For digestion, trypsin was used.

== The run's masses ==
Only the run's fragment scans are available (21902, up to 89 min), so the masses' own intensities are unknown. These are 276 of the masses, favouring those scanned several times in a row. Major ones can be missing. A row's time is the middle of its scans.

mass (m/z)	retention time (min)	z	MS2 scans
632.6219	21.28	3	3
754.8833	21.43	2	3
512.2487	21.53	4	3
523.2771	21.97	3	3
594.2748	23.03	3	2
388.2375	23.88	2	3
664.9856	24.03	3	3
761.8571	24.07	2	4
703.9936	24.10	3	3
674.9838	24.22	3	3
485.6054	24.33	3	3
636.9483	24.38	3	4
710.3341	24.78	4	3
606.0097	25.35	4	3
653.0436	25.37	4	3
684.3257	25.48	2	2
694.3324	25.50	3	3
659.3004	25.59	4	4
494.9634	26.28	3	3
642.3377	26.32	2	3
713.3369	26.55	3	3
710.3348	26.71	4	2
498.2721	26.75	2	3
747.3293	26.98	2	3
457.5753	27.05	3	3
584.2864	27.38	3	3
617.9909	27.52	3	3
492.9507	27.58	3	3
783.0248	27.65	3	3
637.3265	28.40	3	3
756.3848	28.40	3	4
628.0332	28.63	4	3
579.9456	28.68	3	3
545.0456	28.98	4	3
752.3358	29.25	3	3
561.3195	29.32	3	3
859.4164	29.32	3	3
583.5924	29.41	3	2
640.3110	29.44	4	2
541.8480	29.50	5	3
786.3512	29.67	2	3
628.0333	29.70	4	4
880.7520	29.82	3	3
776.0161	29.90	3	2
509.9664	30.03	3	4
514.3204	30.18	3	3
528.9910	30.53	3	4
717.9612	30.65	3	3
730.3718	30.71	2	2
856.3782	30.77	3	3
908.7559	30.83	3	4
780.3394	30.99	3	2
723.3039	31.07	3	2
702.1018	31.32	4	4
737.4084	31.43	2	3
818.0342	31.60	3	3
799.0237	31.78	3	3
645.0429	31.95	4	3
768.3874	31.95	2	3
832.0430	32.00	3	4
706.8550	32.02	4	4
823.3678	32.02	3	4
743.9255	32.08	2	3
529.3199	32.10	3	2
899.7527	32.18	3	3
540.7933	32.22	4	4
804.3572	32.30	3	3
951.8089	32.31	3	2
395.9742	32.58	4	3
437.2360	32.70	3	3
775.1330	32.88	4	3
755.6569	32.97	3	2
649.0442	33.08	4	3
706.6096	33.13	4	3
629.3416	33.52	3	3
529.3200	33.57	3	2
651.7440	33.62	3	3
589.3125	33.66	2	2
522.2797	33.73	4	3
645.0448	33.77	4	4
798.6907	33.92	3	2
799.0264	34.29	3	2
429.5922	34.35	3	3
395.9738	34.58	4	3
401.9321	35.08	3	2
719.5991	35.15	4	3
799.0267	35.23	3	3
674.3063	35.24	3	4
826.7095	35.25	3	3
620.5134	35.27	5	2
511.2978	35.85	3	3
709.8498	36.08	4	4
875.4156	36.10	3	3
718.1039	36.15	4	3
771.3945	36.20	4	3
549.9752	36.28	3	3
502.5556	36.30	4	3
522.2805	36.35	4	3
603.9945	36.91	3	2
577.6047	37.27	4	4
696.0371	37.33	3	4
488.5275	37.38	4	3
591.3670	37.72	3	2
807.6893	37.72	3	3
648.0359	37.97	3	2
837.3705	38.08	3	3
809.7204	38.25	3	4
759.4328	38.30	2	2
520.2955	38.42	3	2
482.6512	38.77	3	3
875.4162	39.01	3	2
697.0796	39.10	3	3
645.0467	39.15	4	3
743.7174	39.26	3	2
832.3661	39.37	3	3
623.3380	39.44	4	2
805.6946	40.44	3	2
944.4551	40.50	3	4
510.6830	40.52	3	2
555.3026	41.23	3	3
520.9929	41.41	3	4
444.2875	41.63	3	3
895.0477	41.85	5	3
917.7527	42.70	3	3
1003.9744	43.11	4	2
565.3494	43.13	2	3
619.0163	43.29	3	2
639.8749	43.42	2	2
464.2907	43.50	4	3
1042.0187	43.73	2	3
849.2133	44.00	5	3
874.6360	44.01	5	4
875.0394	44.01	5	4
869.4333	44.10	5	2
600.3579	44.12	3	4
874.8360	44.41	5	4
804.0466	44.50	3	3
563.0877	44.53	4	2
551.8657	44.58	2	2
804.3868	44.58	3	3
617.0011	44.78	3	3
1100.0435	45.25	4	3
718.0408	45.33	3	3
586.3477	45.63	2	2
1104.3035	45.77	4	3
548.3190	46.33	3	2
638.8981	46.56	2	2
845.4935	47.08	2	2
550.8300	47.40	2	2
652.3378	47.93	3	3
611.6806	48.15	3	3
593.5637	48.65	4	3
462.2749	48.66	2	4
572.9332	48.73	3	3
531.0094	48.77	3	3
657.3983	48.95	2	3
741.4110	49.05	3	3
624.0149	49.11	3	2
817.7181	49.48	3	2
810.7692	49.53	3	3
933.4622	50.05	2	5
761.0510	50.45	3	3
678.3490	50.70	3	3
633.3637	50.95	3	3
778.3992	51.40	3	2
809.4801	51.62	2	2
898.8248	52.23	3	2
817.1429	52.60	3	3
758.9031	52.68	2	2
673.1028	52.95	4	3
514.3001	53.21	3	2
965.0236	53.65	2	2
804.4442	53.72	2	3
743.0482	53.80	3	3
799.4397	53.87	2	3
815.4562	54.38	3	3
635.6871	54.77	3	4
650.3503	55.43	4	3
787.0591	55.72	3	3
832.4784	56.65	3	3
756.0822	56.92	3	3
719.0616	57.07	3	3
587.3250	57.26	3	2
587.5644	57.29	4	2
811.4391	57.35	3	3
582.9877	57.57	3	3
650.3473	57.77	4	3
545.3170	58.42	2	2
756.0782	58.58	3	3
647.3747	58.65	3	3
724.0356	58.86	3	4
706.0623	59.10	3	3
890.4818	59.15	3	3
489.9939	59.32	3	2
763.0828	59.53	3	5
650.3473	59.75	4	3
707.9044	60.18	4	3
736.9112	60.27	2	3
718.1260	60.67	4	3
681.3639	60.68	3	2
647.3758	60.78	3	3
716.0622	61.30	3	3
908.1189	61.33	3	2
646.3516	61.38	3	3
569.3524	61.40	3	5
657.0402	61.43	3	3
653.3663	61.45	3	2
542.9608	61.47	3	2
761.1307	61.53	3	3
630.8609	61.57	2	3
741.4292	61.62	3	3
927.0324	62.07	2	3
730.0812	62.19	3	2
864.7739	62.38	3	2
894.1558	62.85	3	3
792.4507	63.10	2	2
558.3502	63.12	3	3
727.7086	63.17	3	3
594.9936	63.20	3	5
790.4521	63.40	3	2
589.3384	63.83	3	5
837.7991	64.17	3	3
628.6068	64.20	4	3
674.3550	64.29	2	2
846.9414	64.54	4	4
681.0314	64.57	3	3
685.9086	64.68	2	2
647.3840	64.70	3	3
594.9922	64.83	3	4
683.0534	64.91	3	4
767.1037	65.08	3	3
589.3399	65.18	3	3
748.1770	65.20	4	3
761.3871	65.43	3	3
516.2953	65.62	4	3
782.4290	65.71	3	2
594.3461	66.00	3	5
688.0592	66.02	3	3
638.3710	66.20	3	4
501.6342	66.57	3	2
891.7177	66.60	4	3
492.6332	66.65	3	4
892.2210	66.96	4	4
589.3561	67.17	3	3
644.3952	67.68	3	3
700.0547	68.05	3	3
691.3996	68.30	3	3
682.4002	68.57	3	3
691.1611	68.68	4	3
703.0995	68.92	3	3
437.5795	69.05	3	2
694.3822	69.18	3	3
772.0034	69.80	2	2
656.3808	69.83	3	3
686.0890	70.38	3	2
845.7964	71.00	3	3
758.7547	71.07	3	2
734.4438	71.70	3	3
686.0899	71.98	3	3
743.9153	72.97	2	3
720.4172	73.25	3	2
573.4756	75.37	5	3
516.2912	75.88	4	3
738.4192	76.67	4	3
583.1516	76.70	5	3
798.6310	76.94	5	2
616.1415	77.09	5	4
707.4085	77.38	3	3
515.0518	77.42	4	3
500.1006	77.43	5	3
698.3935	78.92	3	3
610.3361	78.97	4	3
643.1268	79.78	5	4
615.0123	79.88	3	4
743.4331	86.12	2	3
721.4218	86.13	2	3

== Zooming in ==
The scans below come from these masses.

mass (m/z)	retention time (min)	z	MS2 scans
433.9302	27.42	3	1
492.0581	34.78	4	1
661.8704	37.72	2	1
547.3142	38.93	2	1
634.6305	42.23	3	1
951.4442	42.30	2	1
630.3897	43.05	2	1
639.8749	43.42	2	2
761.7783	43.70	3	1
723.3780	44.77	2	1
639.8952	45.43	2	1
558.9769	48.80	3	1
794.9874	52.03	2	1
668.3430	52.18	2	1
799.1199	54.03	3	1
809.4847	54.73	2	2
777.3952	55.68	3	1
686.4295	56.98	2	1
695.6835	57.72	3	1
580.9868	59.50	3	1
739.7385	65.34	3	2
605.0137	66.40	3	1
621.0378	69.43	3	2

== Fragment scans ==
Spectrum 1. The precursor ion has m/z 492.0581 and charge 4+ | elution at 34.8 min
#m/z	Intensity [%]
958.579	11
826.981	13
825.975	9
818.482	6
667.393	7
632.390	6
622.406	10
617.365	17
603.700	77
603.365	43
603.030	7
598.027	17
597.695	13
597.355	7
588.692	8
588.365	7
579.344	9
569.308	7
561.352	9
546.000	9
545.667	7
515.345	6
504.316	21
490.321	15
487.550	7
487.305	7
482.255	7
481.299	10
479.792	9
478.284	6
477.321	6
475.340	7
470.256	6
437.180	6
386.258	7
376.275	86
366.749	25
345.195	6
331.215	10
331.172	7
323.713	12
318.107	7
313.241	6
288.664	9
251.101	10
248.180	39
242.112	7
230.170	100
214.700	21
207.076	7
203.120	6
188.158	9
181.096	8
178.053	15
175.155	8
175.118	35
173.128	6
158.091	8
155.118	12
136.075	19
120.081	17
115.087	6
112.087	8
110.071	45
First choice: [TMT6plex]-TFTAK[TMT6plex]PETVK[TMT6plex]R
Match confidence: 0.95
Ion assignments: 175.118 (y1), 366.749 (y4^2), 958.579 (y6), 479.792 (y6^2), 545.667 (y10^3), 331.215 (b1), 478.284 (b2), 579.344 (b3), 504.316 (b5^2), 617.365 (b7^2), 597.695 (b10^3), 158.091 (y1-NH3), 515.345 (y2-NH3), 487.550 (parent-H2O^4), 112.087 (immonium R-NH3), 120.081 (immonium F), 230.170 (tag ion), 546.000 (y10^3+i), 598.027 (b10^3+i)

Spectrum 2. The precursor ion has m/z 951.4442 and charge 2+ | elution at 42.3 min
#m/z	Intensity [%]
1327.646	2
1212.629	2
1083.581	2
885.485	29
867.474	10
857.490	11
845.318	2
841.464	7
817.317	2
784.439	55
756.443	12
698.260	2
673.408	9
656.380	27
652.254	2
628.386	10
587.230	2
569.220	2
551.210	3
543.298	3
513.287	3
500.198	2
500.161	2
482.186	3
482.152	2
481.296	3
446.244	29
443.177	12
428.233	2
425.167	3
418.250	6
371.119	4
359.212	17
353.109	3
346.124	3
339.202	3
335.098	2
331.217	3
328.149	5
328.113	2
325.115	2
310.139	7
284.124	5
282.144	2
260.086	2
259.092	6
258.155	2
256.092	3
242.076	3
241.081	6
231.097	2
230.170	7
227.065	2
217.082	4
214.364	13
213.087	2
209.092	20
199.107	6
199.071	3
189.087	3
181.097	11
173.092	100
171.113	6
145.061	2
First choice: [TMT6plex]-ESPLQTPTEDGSEEPG
Match confidence: 0.99
Ion assignments: 173.092 (y2), 359.212 (b1), 446.244 (b2), 543.298 (b3), 656.380 (b4), 784.439 (b5), 885.485 (b6), 1083.581 (b8), 1212.629 (b9), 1327.646 (b10), 284.124 (y3-H2O), 500.198 (y5-H2O), 428.233 (b2-H2O), 867.474 (b6-H2O), 331.217 (a1), 418.250 (a2), 628.386 (a4), 756.443 (a5), 857.490 (a6), 145.061 (internal GS), 171.113 (internal TP-CO), 181.097 (internal TP-H2O), 189.087 (internal SE-CO), 199.071 (internal SE-H2O), 199.107 (internal TP), 213.087 (internal TE-H2O), 217.082 (internal SE), 231.097 (internal TE), 241.081 (internal EE-H2O), 242.076 (internal DGS-H2O), 259.092 (internal EE), 260.086 (internal DGS), 310.139 (internal PTE-H2O), 328.113 (internal TED-H2O), 328.149 (internal PTE), 339.202 (internal PLQ), 346.124 (internal TED), 443.177 (internal PTED), 587.230 (internal PTEDGS), 230.170 (tag ion)

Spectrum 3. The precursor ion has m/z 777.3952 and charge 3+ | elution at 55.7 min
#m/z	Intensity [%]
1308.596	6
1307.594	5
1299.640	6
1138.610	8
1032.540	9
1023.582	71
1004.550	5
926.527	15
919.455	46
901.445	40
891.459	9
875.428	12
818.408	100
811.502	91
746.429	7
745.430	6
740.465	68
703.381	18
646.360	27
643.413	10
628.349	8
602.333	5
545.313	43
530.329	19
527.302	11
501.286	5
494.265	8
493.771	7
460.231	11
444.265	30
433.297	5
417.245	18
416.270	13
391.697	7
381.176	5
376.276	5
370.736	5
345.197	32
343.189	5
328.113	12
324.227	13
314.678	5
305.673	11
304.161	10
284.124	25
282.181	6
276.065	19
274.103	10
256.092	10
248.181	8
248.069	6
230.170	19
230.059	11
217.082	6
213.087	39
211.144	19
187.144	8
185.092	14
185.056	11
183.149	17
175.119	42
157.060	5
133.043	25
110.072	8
First choice: [TMT6plex]-DVTTGDTLC[Carbamidomethyl]DPDAPIILER
Match confidence: 0.99
Ion assignments: 175.119 (y1), 304.161 (y2), 417.245 (y3), 530.329 (y4), 643.413 (y5), 740.465 (y6), 370.736 (y6^2), 811.502 (y7), 926.527 (y8), 1023.582 (y9), 1138.610 (y10), 345.197 (b1), 444.265 (b2), 545.313 (b3), 646.360 (b4), 703.381 (b5), 818.408 (b6), 919.455 (b7), 1032.540 (b8), 1307.594 (b10), 527.302 (b3-H2O), 628.349 (b4-H2O), 901.445 (b7-H2O), 416.270 (a2), 891.459 (a7), 1004.550 (a8), 183.149 (internal PI-CO), 185.092 (internal DP-CO), 211.144 (internal PI), 213.087 (internal DP), 217.082 (internal DT), 248.069 (internal C[Carbamidomethyl]D-CO), 256.092 (internal TGD-H2O), 274.103 (internal TGD), 276.065 (internal C[Carbamidomethyl]D), 282.181 (internal API), 284.124 (internal PDA), 324.227 (internal PII), 328.113 (internal DPD), 381.176 (internal PDAP), 133.043 (immonium C(cam)), 230.170 (tag ion), 1308.596 (b10+i)

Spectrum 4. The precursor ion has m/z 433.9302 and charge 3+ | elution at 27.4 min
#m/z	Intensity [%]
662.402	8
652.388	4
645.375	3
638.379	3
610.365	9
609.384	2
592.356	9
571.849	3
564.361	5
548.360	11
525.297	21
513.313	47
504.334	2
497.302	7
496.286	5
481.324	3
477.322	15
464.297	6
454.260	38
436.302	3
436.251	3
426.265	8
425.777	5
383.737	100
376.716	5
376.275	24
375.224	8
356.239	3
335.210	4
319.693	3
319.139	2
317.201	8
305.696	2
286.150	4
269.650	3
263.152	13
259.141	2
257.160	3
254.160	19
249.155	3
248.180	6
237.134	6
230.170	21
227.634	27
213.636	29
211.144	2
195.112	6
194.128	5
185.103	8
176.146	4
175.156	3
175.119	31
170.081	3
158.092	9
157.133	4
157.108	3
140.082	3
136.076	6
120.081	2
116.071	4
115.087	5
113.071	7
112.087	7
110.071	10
First choice: [TMT6plex]-SHALNATK[TMT6plex]
Match confidence: 0.99
Ion assignments: 376.275 (y1), 477.322 (y2), 548.360 (y3), 662.402 (y4), 317.201 (b1), 454.260 (b2), 227.634 (b2^2), 525.297 (b3), 263.152 (b3^2), 638.379 (b4), 319.693 (b4^2), 376.716 (b5^2), 645.375 (y4-NH3), 436.251 (b2-H2O), 426.265 (a2), 497.302 (a3), 110.071 (immonium H), 230.170 (tag ion)

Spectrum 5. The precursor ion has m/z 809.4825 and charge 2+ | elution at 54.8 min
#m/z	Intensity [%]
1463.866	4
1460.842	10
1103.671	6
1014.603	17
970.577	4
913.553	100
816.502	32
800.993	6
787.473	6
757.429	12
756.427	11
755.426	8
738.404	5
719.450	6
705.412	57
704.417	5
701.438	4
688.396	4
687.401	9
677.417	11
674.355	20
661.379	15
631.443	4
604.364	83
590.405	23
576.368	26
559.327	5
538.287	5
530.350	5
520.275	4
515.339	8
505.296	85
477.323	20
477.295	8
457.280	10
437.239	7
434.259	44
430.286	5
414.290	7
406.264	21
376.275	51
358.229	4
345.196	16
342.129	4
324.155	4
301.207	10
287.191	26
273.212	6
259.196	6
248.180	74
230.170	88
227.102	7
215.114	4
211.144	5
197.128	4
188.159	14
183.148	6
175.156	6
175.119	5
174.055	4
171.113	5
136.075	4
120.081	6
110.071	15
First choice: [TMT6plex]-GFAVTPPELTK[TMT6plex]
Match confidence: 0.99
Ion assignments: 376.275 (y1), 477.323 (y2), 590.405 (y3), 719.450 (y4), 816.502 (y5), 913.553 (y6), 457.280 (y6^2), 1014.603 (y7), 287.191 (b1), 434.259 (b2), 505.296 (b3), 604.364 (b4), 705.412 (b5), 701.438 (y4-H2O), 687.401 (b5-H2O), 259.196 (a1), 406.264 (a2), 576.368 (a4), 677.417 (a5), 171.113 (internal AV), 227.102 (internal PE), 324.155 (internal PPE), 437.239 (internal PPEL), 538.287 (internal PPELT), 120.081 (immonium F), 230.170 (tag ion)

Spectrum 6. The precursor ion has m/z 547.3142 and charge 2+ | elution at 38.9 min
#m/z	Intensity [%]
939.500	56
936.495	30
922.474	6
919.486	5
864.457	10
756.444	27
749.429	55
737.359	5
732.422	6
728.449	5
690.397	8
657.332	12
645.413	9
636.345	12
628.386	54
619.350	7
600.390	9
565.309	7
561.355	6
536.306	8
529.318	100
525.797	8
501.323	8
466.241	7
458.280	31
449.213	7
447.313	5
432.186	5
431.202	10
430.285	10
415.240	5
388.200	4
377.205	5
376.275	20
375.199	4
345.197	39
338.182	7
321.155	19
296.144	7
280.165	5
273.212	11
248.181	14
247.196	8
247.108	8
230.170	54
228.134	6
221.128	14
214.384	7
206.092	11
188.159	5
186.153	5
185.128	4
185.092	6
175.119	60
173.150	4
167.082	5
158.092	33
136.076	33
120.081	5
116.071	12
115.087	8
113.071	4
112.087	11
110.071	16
First choice: [TMT6plex]-DLAVQYR
Match confidence: 0.99
Ion assignments: 175.119 (y1), 338.182 (y2), 466.241 (y3), 565.309 (y4), 636.345 (y5), 749.429 (y6), 345.197 (b1), 458.280 (b2), 529.318 (b3), 628.386 (b4), 756.444 (b5), 158.092 (y1-NH3), 321.155 (y2-NH3), 449.213 (y3-NH3), 430.285 (a2), 501.323 (a3), 600.390 (a4), 728.449 (a5), 185.128 (internal LA), 228.134 (internal VQ), 112.087 (immonium R-NH3), 136.076 (immonium Y), 230.170 (tag ion)

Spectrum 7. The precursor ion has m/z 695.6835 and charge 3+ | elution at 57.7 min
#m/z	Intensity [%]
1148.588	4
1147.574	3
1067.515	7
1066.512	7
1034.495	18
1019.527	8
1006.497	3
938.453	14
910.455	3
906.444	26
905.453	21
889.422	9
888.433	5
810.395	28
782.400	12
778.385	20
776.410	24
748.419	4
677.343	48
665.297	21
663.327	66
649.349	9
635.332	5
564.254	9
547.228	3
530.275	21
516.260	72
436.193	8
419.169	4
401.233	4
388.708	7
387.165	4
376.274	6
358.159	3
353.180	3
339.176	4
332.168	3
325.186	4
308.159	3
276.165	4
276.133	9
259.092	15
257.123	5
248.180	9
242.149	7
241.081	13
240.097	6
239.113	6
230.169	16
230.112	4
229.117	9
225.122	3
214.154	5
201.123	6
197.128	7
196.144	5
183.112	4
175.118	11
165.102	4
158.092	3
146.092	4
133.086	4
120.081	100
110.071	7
First choice: [TMT6plex]-GNDFFQQIQLTQC[Carbamidomethyl]TR
Match confidence: 0.99
Ion assignments: 175.118 (y1), 276.165 (y2), 436.193 (y3), 564.254 (y4), 665.297 (y5), 778.385 (y6), 906.444 (y7), 1019.527 (y8), 401.233 (b2), 516.260 (b3), 663.327 (b4), 810.395 (b5), 938.453 (b6), 1066.512 (b7), 158.092 (y1-NH3), 419.169 (y3-NH3), 547.228 (y4-NH3), 888.433 (y7-H2O), 889.422 (y7-NH3), 635.332 (a4), 782.400 (a5), 910.455 (a6), 214.154 (internal QI-CO), 230.112 (internal TQ), 242.149 (internal QI), 257.123 (internal QQ), 276.133 (internal FQ), 120.081 (immonium F), 230.169 (tag ion), 1067.515 (b7+i)

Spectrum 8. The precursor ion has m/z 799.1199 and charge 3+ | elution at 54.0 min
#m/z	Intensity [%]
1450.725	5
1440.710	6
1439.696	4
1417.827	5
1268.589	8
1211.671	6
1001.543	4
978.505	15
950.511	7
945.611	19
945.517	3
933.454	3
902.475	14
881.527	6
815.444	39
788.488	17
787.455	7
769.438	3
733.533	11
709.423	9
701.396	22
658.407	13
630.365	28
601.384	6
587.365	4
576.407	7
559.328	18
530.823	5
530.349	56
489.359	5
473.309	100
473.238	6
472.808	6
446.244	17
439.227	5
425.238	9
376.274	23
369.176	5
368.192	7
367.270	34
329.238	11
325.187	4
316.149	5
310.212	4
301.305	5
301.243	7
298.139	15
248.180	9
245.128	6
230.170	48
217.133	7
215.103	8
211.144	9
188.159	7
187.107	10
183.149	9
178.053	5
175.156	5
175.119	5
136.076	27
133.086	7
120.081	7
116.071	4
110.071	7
First choice: [TMT6plex]-SELAANYPFIDPDK[TMT6plex]K[TMT6plex]
Match confidence: 0.99
Ion assignments: 376.274 (y1), 733.533 (y2), 367.270 (y2^2), 945.611 (y4), 473.309 (y4^2), 530.823 (y5^2), 587.365 (y6^2), 709.423 (y8^2), 446.244 (b2), 559.328 (b3), 630.365 (b4), 701.396 (b5), 815.444 (b6), 978.505 (b7), 1450.725 (b11), 1001.543 (b14-H2O^2), 950.511 (a7), 217.133 (internal PF-CO), 245.128 (internal PF), 473.238 (internal PFID), 120.081 (immonium F), 136.076 (immonium Y), 230.170 (tag ion)

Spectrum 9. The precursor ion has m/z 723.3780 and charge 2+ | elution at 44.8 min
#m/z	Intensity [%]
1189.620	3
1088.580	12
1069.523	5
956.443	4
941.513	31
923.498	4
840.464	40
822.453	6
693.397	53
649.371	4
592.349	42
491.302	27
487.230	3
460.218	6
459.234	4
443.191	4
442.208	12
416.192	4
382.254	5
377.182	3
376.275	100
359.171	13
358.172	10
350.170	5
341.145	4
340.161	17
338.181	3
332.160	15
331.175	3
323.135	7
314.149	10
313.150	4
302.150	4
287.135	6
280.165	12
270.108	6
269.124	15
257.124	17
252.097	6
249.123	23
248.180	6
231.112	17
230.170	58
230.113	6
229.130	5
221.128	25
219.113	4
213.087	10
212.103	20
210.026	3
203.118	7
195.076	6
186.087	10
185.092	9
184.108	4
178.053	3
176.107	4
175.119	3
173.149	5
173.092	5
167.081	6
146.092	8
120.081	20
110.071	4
First choice: AGQTFTFTTDK[TMT6plex]
Match confidence: 0.99
Ion assignments: 376.275 (y1), 491.302 (y2), 592.349 (y3), 693.397 (y4), 840.464 (y5), 941.513 (y6), 1088.580 (y7), 1189.620 (y8), 257.124 (b3), 358.172 (b4), 822.453 (y5-H2O), 923.498 (y6-H2O), 340.161 (b4-H2O), 341.145 (b4-NH3), 487.230 (b5-H2O), 229.130 (a3), 186.087 (internal GQ), 212.103 (internal QT-H2O), 221.128 (internal TF-CO), 230.113 (internal QT), 231.112 (internal TF-H2O), 249.123 (internal TF), 269.124 (internal GQT-H2O), 287.135 (internal GQT), 332.160 (internal TFT-H2O), 350.170 (internal TFT), 359.171 (internal QTF-H2O), 377.182 (internal QTF), 120.081 (immonium F), 230.170 (tag ion)

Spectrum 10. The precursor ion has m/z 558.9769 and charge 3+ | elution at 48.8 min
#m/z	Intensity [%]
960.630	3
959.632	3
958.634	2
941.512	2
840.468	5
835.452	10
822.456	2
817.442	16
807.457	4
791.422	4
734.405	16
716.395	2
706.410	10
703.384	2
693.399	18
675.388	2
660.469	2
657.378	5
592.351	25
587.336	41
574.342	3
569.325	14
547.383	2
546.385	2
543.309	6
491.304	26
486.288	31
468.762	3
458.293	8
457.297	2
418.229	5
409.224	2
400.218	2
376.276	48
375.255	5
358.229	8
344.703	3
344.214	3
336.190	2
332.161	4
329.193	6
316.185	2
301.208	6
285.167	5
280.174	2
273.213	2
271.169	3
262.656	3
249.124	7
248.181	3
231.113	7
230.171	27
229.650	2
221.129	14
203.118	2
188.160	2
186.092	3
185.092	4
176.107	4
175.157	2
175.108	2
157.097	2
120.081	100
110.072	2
Compared with scan 9, this peptide measures about 229.17 Da heavier. Shared peaks include scan 9's y1, y2, y3, y4, y5 and y6. Moved by the same mass: that scan's b3 to 486.288, b4 to 587.336.
First choice: [TMT6plex]-AGQTFTFTTDK[TMT6plex]
Match confidence: 0.99
Ion assignments: 376.276 (y1), 491.304 (y2), 592.351 (y3), 693.399 (y4), 840.468 (y5), 941.512 (y6), 301.208 (b1), 358.229 (b2), 486.288 (b3), 587.336 (b4), 734.405 (b5), 835.452 (b6), 574.342 (y3-H2O), 675.388 (y4-H2O), 822.456 (y5-H2O), 569.325 (b4-H2O), 716.395 (b5-H2O), 817.442 (b6-H2O), 273.213 (a1), 458.293 (a3), 706.410 (a5), 807.457 (a6), 221.129 (internal TF-CO), 231.113 (internal TF-H2O), 249.124 (internal TF), 120.081 (immonium F), 230.171 (tag ion)

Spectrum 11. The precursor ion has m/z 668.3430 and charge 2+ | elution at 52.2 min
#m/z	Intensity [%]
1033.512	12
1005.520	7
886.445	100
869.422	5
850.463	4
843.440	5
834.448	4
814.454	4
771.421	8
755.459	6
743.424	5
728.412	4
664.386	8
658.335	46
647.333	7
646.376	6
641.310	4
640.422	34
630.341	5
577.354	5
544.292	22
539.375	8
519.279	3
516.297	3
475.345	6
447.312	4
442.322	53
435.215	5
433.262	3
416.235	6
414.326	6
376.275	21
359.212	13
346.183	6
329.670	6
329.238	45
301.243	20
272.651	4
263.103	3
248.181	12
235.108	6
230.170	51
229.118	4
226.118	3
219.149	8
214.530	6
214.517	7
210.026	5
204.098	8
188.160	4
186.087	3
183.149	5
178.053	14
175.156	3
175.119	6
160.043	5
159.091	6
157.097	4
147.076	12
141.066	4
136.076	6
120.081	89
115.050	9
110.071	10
First choice: [TMT6plex]-EGQNLDFVGGA
Match confidence: 0.99
Ion assignments: 147.076 (y2), 204.098 (y3), 359.212 (b1), 416.235 (b2), 544.292 (b3), 658.335 (b4), 771.421 (b5), 886.445 (b6), 1033.512 (b7), 186.087 (y3-H2O), 641.310 (b4-NH3), 869.422 (b6-NH3), 516.297 (a3), 630.341 (a4), 743.424 (a5), 1005.520 (a7), 115.050 (internal GG), 157.097 (internal VG), 229.118 (internal LD), 235.108 (internal DF-CO), 263.103 (internal DF), 120.081 (immonium F), 230.170 (tag ion)

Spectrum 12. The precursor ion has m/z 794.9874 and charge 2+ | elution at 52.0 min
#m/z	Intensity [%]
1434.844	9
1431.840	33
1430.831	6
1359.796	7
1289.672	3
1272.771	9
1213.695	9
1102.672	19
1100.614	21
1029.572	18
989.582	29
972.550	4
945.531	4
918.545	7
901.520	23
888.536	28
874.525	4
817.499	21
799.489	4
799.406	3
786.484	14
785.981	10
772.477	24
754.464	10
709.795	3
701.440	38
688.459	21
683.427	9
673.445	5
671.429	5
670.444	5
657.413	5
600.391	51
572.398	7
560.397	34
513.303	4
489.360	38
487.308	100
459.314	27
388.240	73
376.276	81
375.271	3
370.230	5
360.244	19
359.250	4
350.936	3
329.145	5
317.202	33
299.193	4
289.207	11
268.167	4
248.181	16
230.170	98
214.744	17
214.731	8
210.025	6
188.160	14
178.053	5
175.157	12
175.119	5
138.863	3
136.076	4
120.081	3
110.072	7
First choice: [TMT6plex]-SAVLTAEQALK[TMT6plex]
Match confidence: 0.99
Ion assignments: 376.276 (y1), 489.360 (y2), 560.397 (y3), 688.459 (y4), 817.499 (y5), 888.536 (y6), 989.582 (y7), 1102.672 (y8), 1272.771 (y10), 317.202 (b1), 388.240 (b2), 487.308 (b3), 600.391 (b4), 701.440 (b5), 772.477 (b6), 901.520 (b7), 1029.572 (b8), 1100.614 (b9), 1213.695 (b10), 359.250 (y1-NH3), 670.444 (y4-H2O), 671.429 (y4-NH3), 799.489 (y5-H2O), 972.550 (y7-NH3), 370.230 (b2-H2O), 683.427 (b5-H2O), 754.464 (b6-H2O), 289.207 (a1), 360.244 (a2), 459.314 (a3), 572.398 (a4), 673.445 (a5), 785.981 (parent-H2O^2), 329.145 (internal AEQ), 230.170 (tag ion), 786.484 (parent-H2O^2+i)

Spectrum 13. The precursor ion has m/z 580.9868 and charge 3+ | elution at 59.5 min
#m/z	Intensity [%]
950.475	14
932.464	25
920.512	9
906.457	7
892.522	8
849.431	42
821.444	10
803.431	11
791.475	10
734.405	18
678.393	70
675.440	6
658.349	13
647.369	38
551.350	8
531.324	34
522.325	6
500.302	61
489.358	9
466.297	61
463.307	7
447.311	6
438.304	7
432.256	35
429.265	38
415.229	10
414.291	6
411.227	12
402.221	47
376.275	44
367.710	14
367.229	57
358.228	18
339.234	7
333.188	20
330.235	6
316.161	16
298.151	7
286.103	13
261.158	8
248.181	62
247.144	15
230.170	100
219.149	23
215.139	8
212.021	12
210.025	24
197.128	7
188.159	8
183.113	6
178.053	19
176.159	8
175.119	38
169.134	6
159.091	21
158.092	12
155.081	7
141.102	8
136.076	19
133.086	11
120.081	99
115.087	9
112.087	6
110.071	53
First choice: [TMT6plex]-QAAFSDTIFVVGTR
Match confidence: 0.99
Ion assignments: 175.119 (y1), 333.188 (y3), 432.256 (y4), 531.324 (y5), 678.393 (y6), 791.475 (y7), 892.522 (y8), 358.228 (b1), 429.265 (b2), 500.302 (b3), 647.369 (b4), 734.405 (b5), 849.431 (b6), 950.475 (b7), 158.092 (y1-NH3), 316.161 (y3-NH3), 415.229 (y4-NH3), 932.464 (b7-H2O), 330.235 (a1), 197.128 (internal TI-H2O), 215.139 (internal TI), 219.149 (internal FV-CO), 247.144 (internal FV), 261.158 (internal IF), 112.087 (immonium R-NH3), 120.081 (immonium F), 230.170 (tag ion)

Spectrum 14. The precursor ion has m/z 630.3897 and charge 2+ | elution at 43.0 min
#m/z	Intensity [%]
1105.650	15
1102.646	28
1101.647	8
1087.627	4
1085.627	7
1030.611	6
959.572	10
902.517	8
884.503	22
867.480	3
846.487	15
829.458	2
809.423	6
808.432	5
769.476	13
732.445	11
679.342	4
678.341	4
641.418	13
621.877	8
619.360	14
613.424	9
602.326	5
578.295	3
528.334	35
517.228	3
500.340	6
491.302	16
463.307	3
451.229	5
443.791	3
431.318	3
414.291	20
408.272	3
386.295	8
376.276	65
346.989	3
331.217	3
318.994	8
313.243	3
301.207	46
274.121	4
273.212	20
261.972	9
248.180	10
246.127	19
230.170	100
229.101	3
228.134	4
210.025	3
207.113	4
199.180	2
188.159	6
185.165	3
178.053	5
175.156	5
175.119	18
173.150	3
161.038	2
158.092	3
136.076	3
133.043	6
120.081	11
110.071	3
First choice: [TMT6plex]-ALNLQDK[TMT6plex]
Match confidence: 0.99
Ion assignments: 376.276 (y1), 491.302 (y2), 619.360 (y3), 732.445 (y4), 846.487 (y5), 959.572 (y6), 301.207 (b1), 414.291 (b2), 528.334 (b3), 641.418 (b4), 769.476 (b5), 884.503 (b6), 829.458 (y5-NH3), 867.480 (b6-NH3), 273.212 (a1), 386.295 (a2), 500.340 (a3), 613.424 (a4), 621.877 (parent-NH3^2), 228.134 (internal LN), 230.170 (tag ion)

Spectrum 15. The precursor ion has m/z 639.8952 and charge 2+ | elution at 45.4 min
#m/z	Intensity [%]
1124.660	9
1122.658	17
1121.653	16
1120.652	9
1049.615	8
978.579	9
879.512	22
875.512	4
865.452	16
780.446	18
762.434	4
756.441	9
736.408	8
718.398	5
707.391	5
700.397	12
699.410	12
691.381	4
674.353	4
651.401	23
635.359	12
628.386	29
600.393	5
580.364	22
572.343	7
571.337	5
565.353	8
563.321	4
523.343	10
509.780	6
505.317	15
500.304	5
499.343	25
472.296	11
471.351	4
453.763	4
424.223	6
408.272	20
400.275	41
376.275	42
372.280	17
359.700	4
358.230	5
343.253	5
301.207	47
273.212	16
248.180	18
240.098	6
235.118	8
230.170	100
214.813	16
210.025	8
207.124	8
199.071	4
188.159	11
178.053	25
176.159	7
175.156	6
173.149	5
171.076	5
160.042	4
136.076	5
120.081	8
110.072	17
First choice: [TMT6plex]-AVVEAGFK[TMT6plex]
Match confidence: 0.99
Ion assignments: 376.275 (y1), 523.343 (y2), 580.364 (y3), 651.401 (y4), 780.446 (y5), 879.512 (y6), 978.579 (y7), 301.207 (b1), 400.275 (b2), 499.343 (b3), 628.386 (b4), 756.441 (b6), 762.434 (y5-H2O), 273.212 (a1), 372.280 (a2), 471.351 (a3), 600.393 (a4), 120.081 (immonium F), 230.170 (tag ion)
Probable co-eluting peptide: [TMT6plex]-IEYTESTSAAMEK[TMT6plex], 3+, precursor 640.00. Ions: 472.296 (b2), 505.317 (y2), 635.359 (b3), 707.391 (y4), 736.408 (b4), 865.452 (b5)

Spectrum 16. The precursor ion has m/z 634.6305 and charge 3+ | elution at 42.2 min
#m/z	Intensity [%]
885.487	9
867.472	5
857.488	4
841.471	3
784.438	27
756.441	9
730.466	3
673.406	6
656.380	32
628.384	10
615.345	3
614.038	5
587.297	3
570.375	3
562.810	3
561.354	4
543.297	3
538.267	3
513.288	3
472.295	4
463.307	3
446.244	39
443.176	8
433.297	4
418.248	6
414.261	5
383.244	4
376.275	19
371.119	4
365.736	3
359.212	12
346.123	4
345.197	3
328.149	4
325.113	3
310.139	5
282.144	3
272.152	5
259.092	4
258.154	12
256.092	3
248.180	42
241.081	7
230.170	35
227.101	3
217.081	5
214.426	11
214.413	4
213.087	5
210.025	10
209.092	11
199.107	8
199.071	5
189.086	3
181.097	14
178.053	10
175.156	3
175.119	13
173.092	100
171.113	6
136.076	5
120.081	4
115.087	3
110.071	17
The same neutral mass as scan 2, at another charge and at about the same time. The peaks in common include that scan's b1, b2, b3, b4, b5, b6 and y2.
First choice: [TMT6plex]-ESPLQTPTEDGSEEPG
Match confidence: 0.85
Lower-ranked matches: something unlisted (prob. 0.15)
Ion assignments: 173.092 (y2), 359.212 (b1), 446.244 (b2), 543.297 (b3), 656.380 (b4), 784.438 (b5), 885.487 (b6), 867.472 (b6-H2O), 418.248 (a2), 628.384 (a4), 756.441 (a5), 857.488 (a6), 310.139 (internal PTE-H2O), 328.149 (internal PTE), 346.123 (internal TED), 443.176 (internal PTED), 230.170 (tag ion)

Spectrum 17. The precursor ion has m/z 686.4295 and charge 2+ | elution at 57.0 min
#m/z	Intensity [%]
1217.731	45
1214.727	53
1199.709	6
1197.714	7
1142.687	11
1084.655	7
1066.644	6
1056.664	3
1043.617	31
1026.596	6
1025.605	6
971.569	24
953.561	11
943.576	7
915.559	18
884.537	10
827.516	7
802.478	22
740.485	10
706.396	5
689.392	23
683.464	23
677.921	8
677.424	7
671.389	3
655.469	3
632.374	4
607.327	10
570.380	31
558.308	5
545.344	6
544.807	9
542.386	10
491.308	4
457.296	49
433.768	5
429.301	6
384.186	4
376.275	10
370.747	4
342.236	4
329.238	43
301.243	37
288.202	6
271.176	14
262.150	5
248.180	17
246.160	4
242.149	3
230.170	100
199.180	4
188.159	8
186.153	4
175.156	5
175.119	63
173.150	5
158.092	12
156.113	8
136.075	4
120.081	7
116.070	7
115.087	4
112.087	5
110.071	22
First choice: [TMT6plex]-VQLLGSGSILR
Match confidence: 0.99
Ion assignments: 175.119 (y1), 288.202 (y2), 545.344 (y5), 632.374 (y6), 689.392 (y7), 802.478 (y8), 915.559 (y9), 1043.617 (y10), 329.238 (b1), 457.296 (b2), 570.380 (b3), 683.464 (b4), 740.485 (b5), 827.516 (b6), 884.537 (b7), 971.569 (b8), 1084.655 (b9), 158.092 (y1-NH3), 271.176 (y2-NH3), 1025.605 (y10-H2O), 1026.596 (y10-NH3), 953.561 (b8-H2O), 1066.644 (b9-H2O), 301.243 (a1), 429.301 (a2), 542.386 (a3), 655.469 (a4), 943.576 (a8), 1056.664 (a9), 677.424 (parent-H2O^2), 677.921 (parent-NH3^2), 242.149 (internal QL), 112.087 (immonium R-NH3), 230.170 (tag ion)

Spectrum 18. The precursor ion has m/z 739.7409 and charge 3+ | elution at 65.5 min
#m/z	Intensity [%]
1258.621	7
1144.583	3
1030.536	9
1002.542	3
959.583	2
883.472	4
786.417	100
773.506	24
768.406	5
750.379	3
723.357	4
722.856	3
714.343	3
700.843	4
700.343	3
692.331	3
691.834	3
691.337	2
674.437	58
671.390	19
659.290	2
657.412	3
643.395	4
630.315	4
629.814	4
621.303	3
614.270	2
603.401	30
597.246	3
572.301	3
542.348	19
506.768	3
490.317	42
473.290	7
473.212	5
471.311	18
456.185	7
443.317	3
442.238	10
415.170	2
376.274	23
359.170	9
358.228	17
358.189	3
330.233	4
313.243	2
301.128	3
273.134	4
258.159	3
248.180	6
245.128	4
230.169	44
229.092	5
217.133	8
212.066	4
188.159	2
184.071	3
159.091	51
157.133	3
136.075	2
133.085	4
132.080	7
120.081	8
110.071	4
First choice: [TMT6plex]-QLAEDPFNNWVALNK[TMT6plex]
Match confidence: 0.99
Ion assignments: 376.274 (y1), 490.317 (y2), 603.401 (y3), 674.437 (y4), 773.506 (y5), 959.583 (y6), 358.228 (b1), 471.311 (b2), 542.348 (b3), 671.390 (b4), 786.417 (b5), 883.472 (b6), 1030.536 (b7), 1144.583 (b8), 1258.621 (b9), 473.290 (y2-NH3), 657.412 (y4-NH3), 768.406 (b5-H2O), 330.233 (a1), 443.317 (a2), 643.395 (a4), 1002.542 (a7), 217.133 (internal PF-CO), 229.092 (internal NN), 245.128 (internal PF), 273.134 (internal NW-CO), 301.128 (internal NW), 359.170 (internal PFN), 415.170 (internal NNW), 473.212 (internal PFNN), 659.290 (internal PFNNW), 120.081 (immonium F), 159.091 (immonium W), 230.169 (tag ion)

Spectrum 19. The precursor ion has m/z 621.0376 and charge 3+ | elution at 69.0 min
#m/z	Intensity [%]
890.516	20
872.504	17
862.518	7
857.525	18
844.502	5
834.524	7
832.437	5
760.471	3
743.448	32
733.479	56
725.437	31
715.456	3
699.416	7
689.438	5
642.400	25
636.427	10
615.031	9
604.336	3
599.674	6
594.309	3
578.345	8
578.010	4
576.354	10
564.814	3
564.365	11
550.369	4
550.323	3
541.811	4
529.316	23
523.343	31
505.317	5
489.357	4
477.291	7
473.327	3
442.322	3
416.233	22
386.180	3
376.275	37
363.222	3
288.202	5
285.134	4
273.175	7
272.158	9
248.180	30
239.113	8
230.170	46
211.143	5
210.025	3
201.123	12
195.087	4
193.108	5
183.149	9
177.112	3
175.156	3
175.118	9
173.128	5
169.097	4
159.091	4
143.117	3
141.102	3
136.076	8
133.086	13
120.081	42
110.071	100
First choice: [TMT6plex]-ADILTFHTPLFK[TMT6plex]
Match confidence: 0.99
Ion assignments: 376.275 (y1), 523.343 (y2), 636.427 (y3), 733.479 (y4), 834.524 (y5), 416.233 (b2), 529.316 (b3), 642.400 (b4), 743.448 (b5), 890.516 (b6), 564.814 (b8^2), 477.291 (y6-H2O^2), 725.437 (b5-H2O), 872.504 (b6-H2O), 604.336 (b9-H2O^2), 715.456 (a5), 862.518 (a6), 615.031 (parent-H2O^3), 183.149 (internal PL-CO), 211.143 (internal PL), 239.113 (internal HT), 285.134 (internal FH), 386.180 (internal TFH), 110.071 (immonium H), 120.081 (immonium F), 230.170 (tag ion)

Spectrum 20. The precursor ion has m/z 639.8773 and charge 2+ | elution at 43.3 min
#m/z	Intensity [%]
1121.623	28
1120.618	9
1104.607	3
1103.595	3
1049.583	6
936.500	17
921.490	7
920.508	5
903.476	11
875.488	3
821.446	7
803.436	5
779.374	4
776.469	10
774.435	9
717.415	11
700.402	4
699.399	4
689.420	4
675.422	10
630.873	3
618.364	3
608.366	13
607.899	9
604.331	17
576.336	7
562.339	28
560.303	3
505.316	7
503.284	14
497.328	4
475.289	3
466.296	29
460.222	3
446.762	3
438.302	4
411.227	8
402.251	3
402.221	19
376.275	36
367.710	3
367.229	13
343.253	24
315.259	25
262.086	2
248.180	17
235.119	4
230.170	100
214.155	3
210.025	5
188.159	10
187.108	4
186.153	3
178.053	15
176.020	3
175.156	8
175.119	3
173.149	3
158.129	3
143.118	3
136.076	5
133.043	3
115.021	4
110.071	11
First choice: [TMT6plex]-IC[Carbamidomethyl]TLGEK[TMT6plex]
Match confidence: 0.50
Lower-ranked matches: [TMT6plex]-LC[Carbamidomethyl]TLGEK[TMT6plex] (prob. 0.50)
Ion assignments, assuming the first: 376.275 (y1), 505.316 (y2), 562.339 (y3), 675.422 (y4), 776.469 (y5), 936.500 (y6), 343.253 (b1), 503.284 (b2), 604.331 (b3), 717.415 (b4), 774.435 (b5), 903.476 (b6), 699.399 (b4-H2O), 315.259 (a1), 475.289 (a2), 576.336 (a3), 689.420 (a4), 875.488 (a6), 630.873 (parent-H2O^2), 133.043 (immonium C(cam)), 230.170 (tag ion)

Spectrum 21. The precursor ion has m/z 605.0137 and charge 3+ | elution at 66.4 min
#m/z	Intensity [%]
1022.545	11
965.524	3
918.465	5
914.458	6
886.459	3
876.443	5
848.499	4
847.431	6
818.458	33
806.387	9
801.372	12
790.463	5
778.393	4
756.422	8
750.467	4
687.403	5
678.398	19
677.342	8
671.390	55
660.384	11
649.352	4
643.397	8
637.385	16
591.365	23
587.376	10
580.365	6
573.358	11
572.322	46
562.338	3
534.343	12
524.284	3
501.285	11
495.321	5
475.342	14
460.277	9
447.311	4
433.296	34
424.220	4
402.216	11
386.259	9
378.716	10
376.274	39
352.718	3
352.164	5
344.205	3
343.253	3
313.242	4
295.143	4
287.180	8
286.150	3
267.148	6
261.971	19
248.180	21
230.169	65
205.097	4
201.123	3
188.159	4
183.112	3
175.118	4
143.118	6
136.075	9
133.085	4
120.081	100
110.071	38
First choice: [TMT6plex]-GDVAVFFGLSGTGK[TMT6plex]
Match confidence: 0.99
Ion assignments: 376.274 (y1), 433.296 (y2), 534.343 (y3), 591.365 (y4), 678.398 (y5), 848.499 (y7), 402.216 (b2), 501.285 (b3), 572.322 (b4), 671.390 (b5), 818.458 (b6), 965.524 (b7), 1022.545 (b8), 573.358 (y4-H2O), 287.180 (y4-H2O^2), 660.384 (y5-H2O), 643.397 (a5), 790.463 (a6), 183.112 (internal LS-H2O), 201.123 (internal LS), 205.097 (internal FG), 267.148 (internal FF-CO), 295.143 (internal FF), 352.164 (internal FFG), 120.081 (immonium F), 230.169 (tag ion)

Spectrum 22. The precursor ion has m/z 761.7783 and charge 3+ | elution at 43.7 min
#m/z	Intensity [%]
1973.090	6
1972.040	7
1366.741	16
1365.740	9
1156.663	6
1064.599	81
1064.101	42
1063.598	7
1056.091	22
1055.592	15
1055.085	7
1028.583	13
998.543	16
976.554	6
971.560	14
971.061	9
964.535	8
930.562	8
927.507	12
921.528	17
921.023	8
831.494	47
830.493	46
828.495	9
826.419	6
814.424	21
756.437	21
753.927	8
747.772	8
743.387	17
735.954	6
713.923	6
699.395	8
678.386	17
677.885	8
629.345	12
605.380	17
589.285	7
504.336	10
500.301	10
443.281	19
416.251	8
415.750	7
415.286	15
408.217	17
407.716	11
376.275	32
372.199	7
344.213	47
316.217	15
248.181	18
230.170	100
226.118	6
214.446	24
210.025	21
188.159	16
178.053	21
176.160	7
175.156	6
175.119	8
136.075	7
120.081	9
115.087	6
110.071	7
First choice: [TMT6plex]-NVGENALAISRVPQTQK[TMT6plex]
Match confidence: 0.99
Ion assignments: 376.275 (y1), 504.336 (y2), 605.380 (y3), 830.493 (y5), 415.750 (y5^2), 921.023 (y15^2), 344.213 (b1), 443.281 (b2), 500.301 (b3), 629.345 (b4), 743.387 (b5), 814.424 (b6), 927.507 (b7), 998.543 (b8), 677.885 (b11^2), 316.217 (a1), 415.286 (a2), 230.170 (tag ion), 416.251 (y5^2+i), 831.494 (y5+i)

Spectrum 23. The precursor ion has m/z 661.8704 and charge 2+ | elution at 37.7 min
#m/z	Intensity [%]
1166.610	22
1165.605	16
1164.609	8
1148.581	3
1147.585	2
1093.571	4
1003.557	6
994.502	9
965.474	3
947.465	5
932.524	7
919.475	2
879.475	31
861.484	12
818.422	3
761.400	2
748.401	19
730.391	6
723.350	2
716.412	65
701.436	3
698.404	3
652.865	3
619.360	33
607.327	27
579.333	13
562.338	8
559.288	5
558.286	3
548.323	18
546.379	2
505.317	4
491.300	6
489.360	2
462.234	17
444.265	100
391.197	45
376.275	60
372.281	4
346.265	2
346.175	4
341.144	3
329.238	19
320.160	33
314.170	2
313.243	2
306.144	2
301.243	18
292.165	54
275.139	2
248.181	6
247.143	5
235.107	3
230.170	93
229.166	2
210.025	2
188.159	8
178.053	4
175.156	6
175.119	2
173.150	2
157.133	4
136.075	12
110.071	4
First choice: [TMT6plex]-VDYPGGEK[TMT6plex]
Match confidence: 0.99
Ion assignments: 376.275 (y1), 505.317 (y2), 562.338 (y3), 619.360 (y4), 716.412 (y5), 879.475 (y6), 994.502 (y7), 329.238 (b1), 444.265 (b2), 607.327 (b3), 761.400 (b5), 818.422 (b6), 947.465 (b7), 698.404 (y5-H2O), 301.243 (a1), 579.333 (a3), 919.475 (a7), 652.865 (parent-H2O^2), 341.144 (internal PGGE), 136.075 (immonium Y), 230.170 (tag ion)

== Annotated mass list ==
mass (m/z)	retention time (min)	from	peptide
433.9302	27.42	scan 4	[TMT6plex]-SHALNATK[TMT6plex]
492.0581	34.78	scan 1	[TMT6plex]-TFTAK[TMT6plex]PETVK[TMT6plex]R
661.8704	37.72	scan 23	[TMT6plex]-VDYPGGEK[TMT6plex]
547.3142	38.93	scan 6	[TMT6plex]-DLAVQYR
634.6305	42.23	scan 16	[TMT6plex]-ESPLQTPTEDGSEEPG
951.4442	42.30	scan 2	[TMT6plex]-ESPLQTPTEDGSEEPG
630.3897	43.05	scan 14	[TMT6plex]-ALNLQDK[TMT6plex]
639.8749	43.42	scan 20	[TMT6plex]-IC[Carbamidomethyl]TLGEK[TMT6plex] (I or L uncertain)
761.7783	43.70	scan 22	[TMT6plex]-NVGENALAISRVPQTQK[TMT6plex]
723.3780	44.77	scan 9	AGQTFTFTTDK[TMT6plex]
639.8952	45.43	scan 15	[TMT6plex]-AVVEAGFK[TMT6plex]
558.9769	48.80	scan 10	[TMT6plex]-AGQTFTFTTDK[TMT6plex]
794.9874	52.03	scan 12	[TMT6plex]-SAVLTAEQALK[TMT6plex]
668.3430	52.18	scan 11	[TMT6plex]-EGQNLDFVGGA
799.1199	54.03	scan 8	[TMT6plex]-SELAANYPFIDPDK[TMT6plex]K[TMT6plex]
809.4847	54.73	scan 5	[TMT6plex]-GFAVTPPELTK[TMT6plex]
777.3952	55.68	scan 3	[TMT6plex]-DVTTGDTLC[Carbamidomethyl]DPDAPIILER
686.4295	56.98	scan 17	[TMT6plex]-VQLLGSGSILR
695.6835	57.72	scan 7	[TMT6plex]-GNDFFQQIQLTQC[Carbamidomethyl]TR
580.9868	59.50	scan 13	[TMT6plex]-QAAFSDTIFVVGTR
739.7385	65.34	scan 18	[TMT6plex]-QLAEDPFNNWVALNK[TMT6plex]
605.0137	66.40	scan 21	[TMT6plex]-GDVAVFFGLSGTGK[TMT6plex]
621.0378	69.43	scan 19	[TMT6plex]-ADILTFHTPLFK[TMT6plex]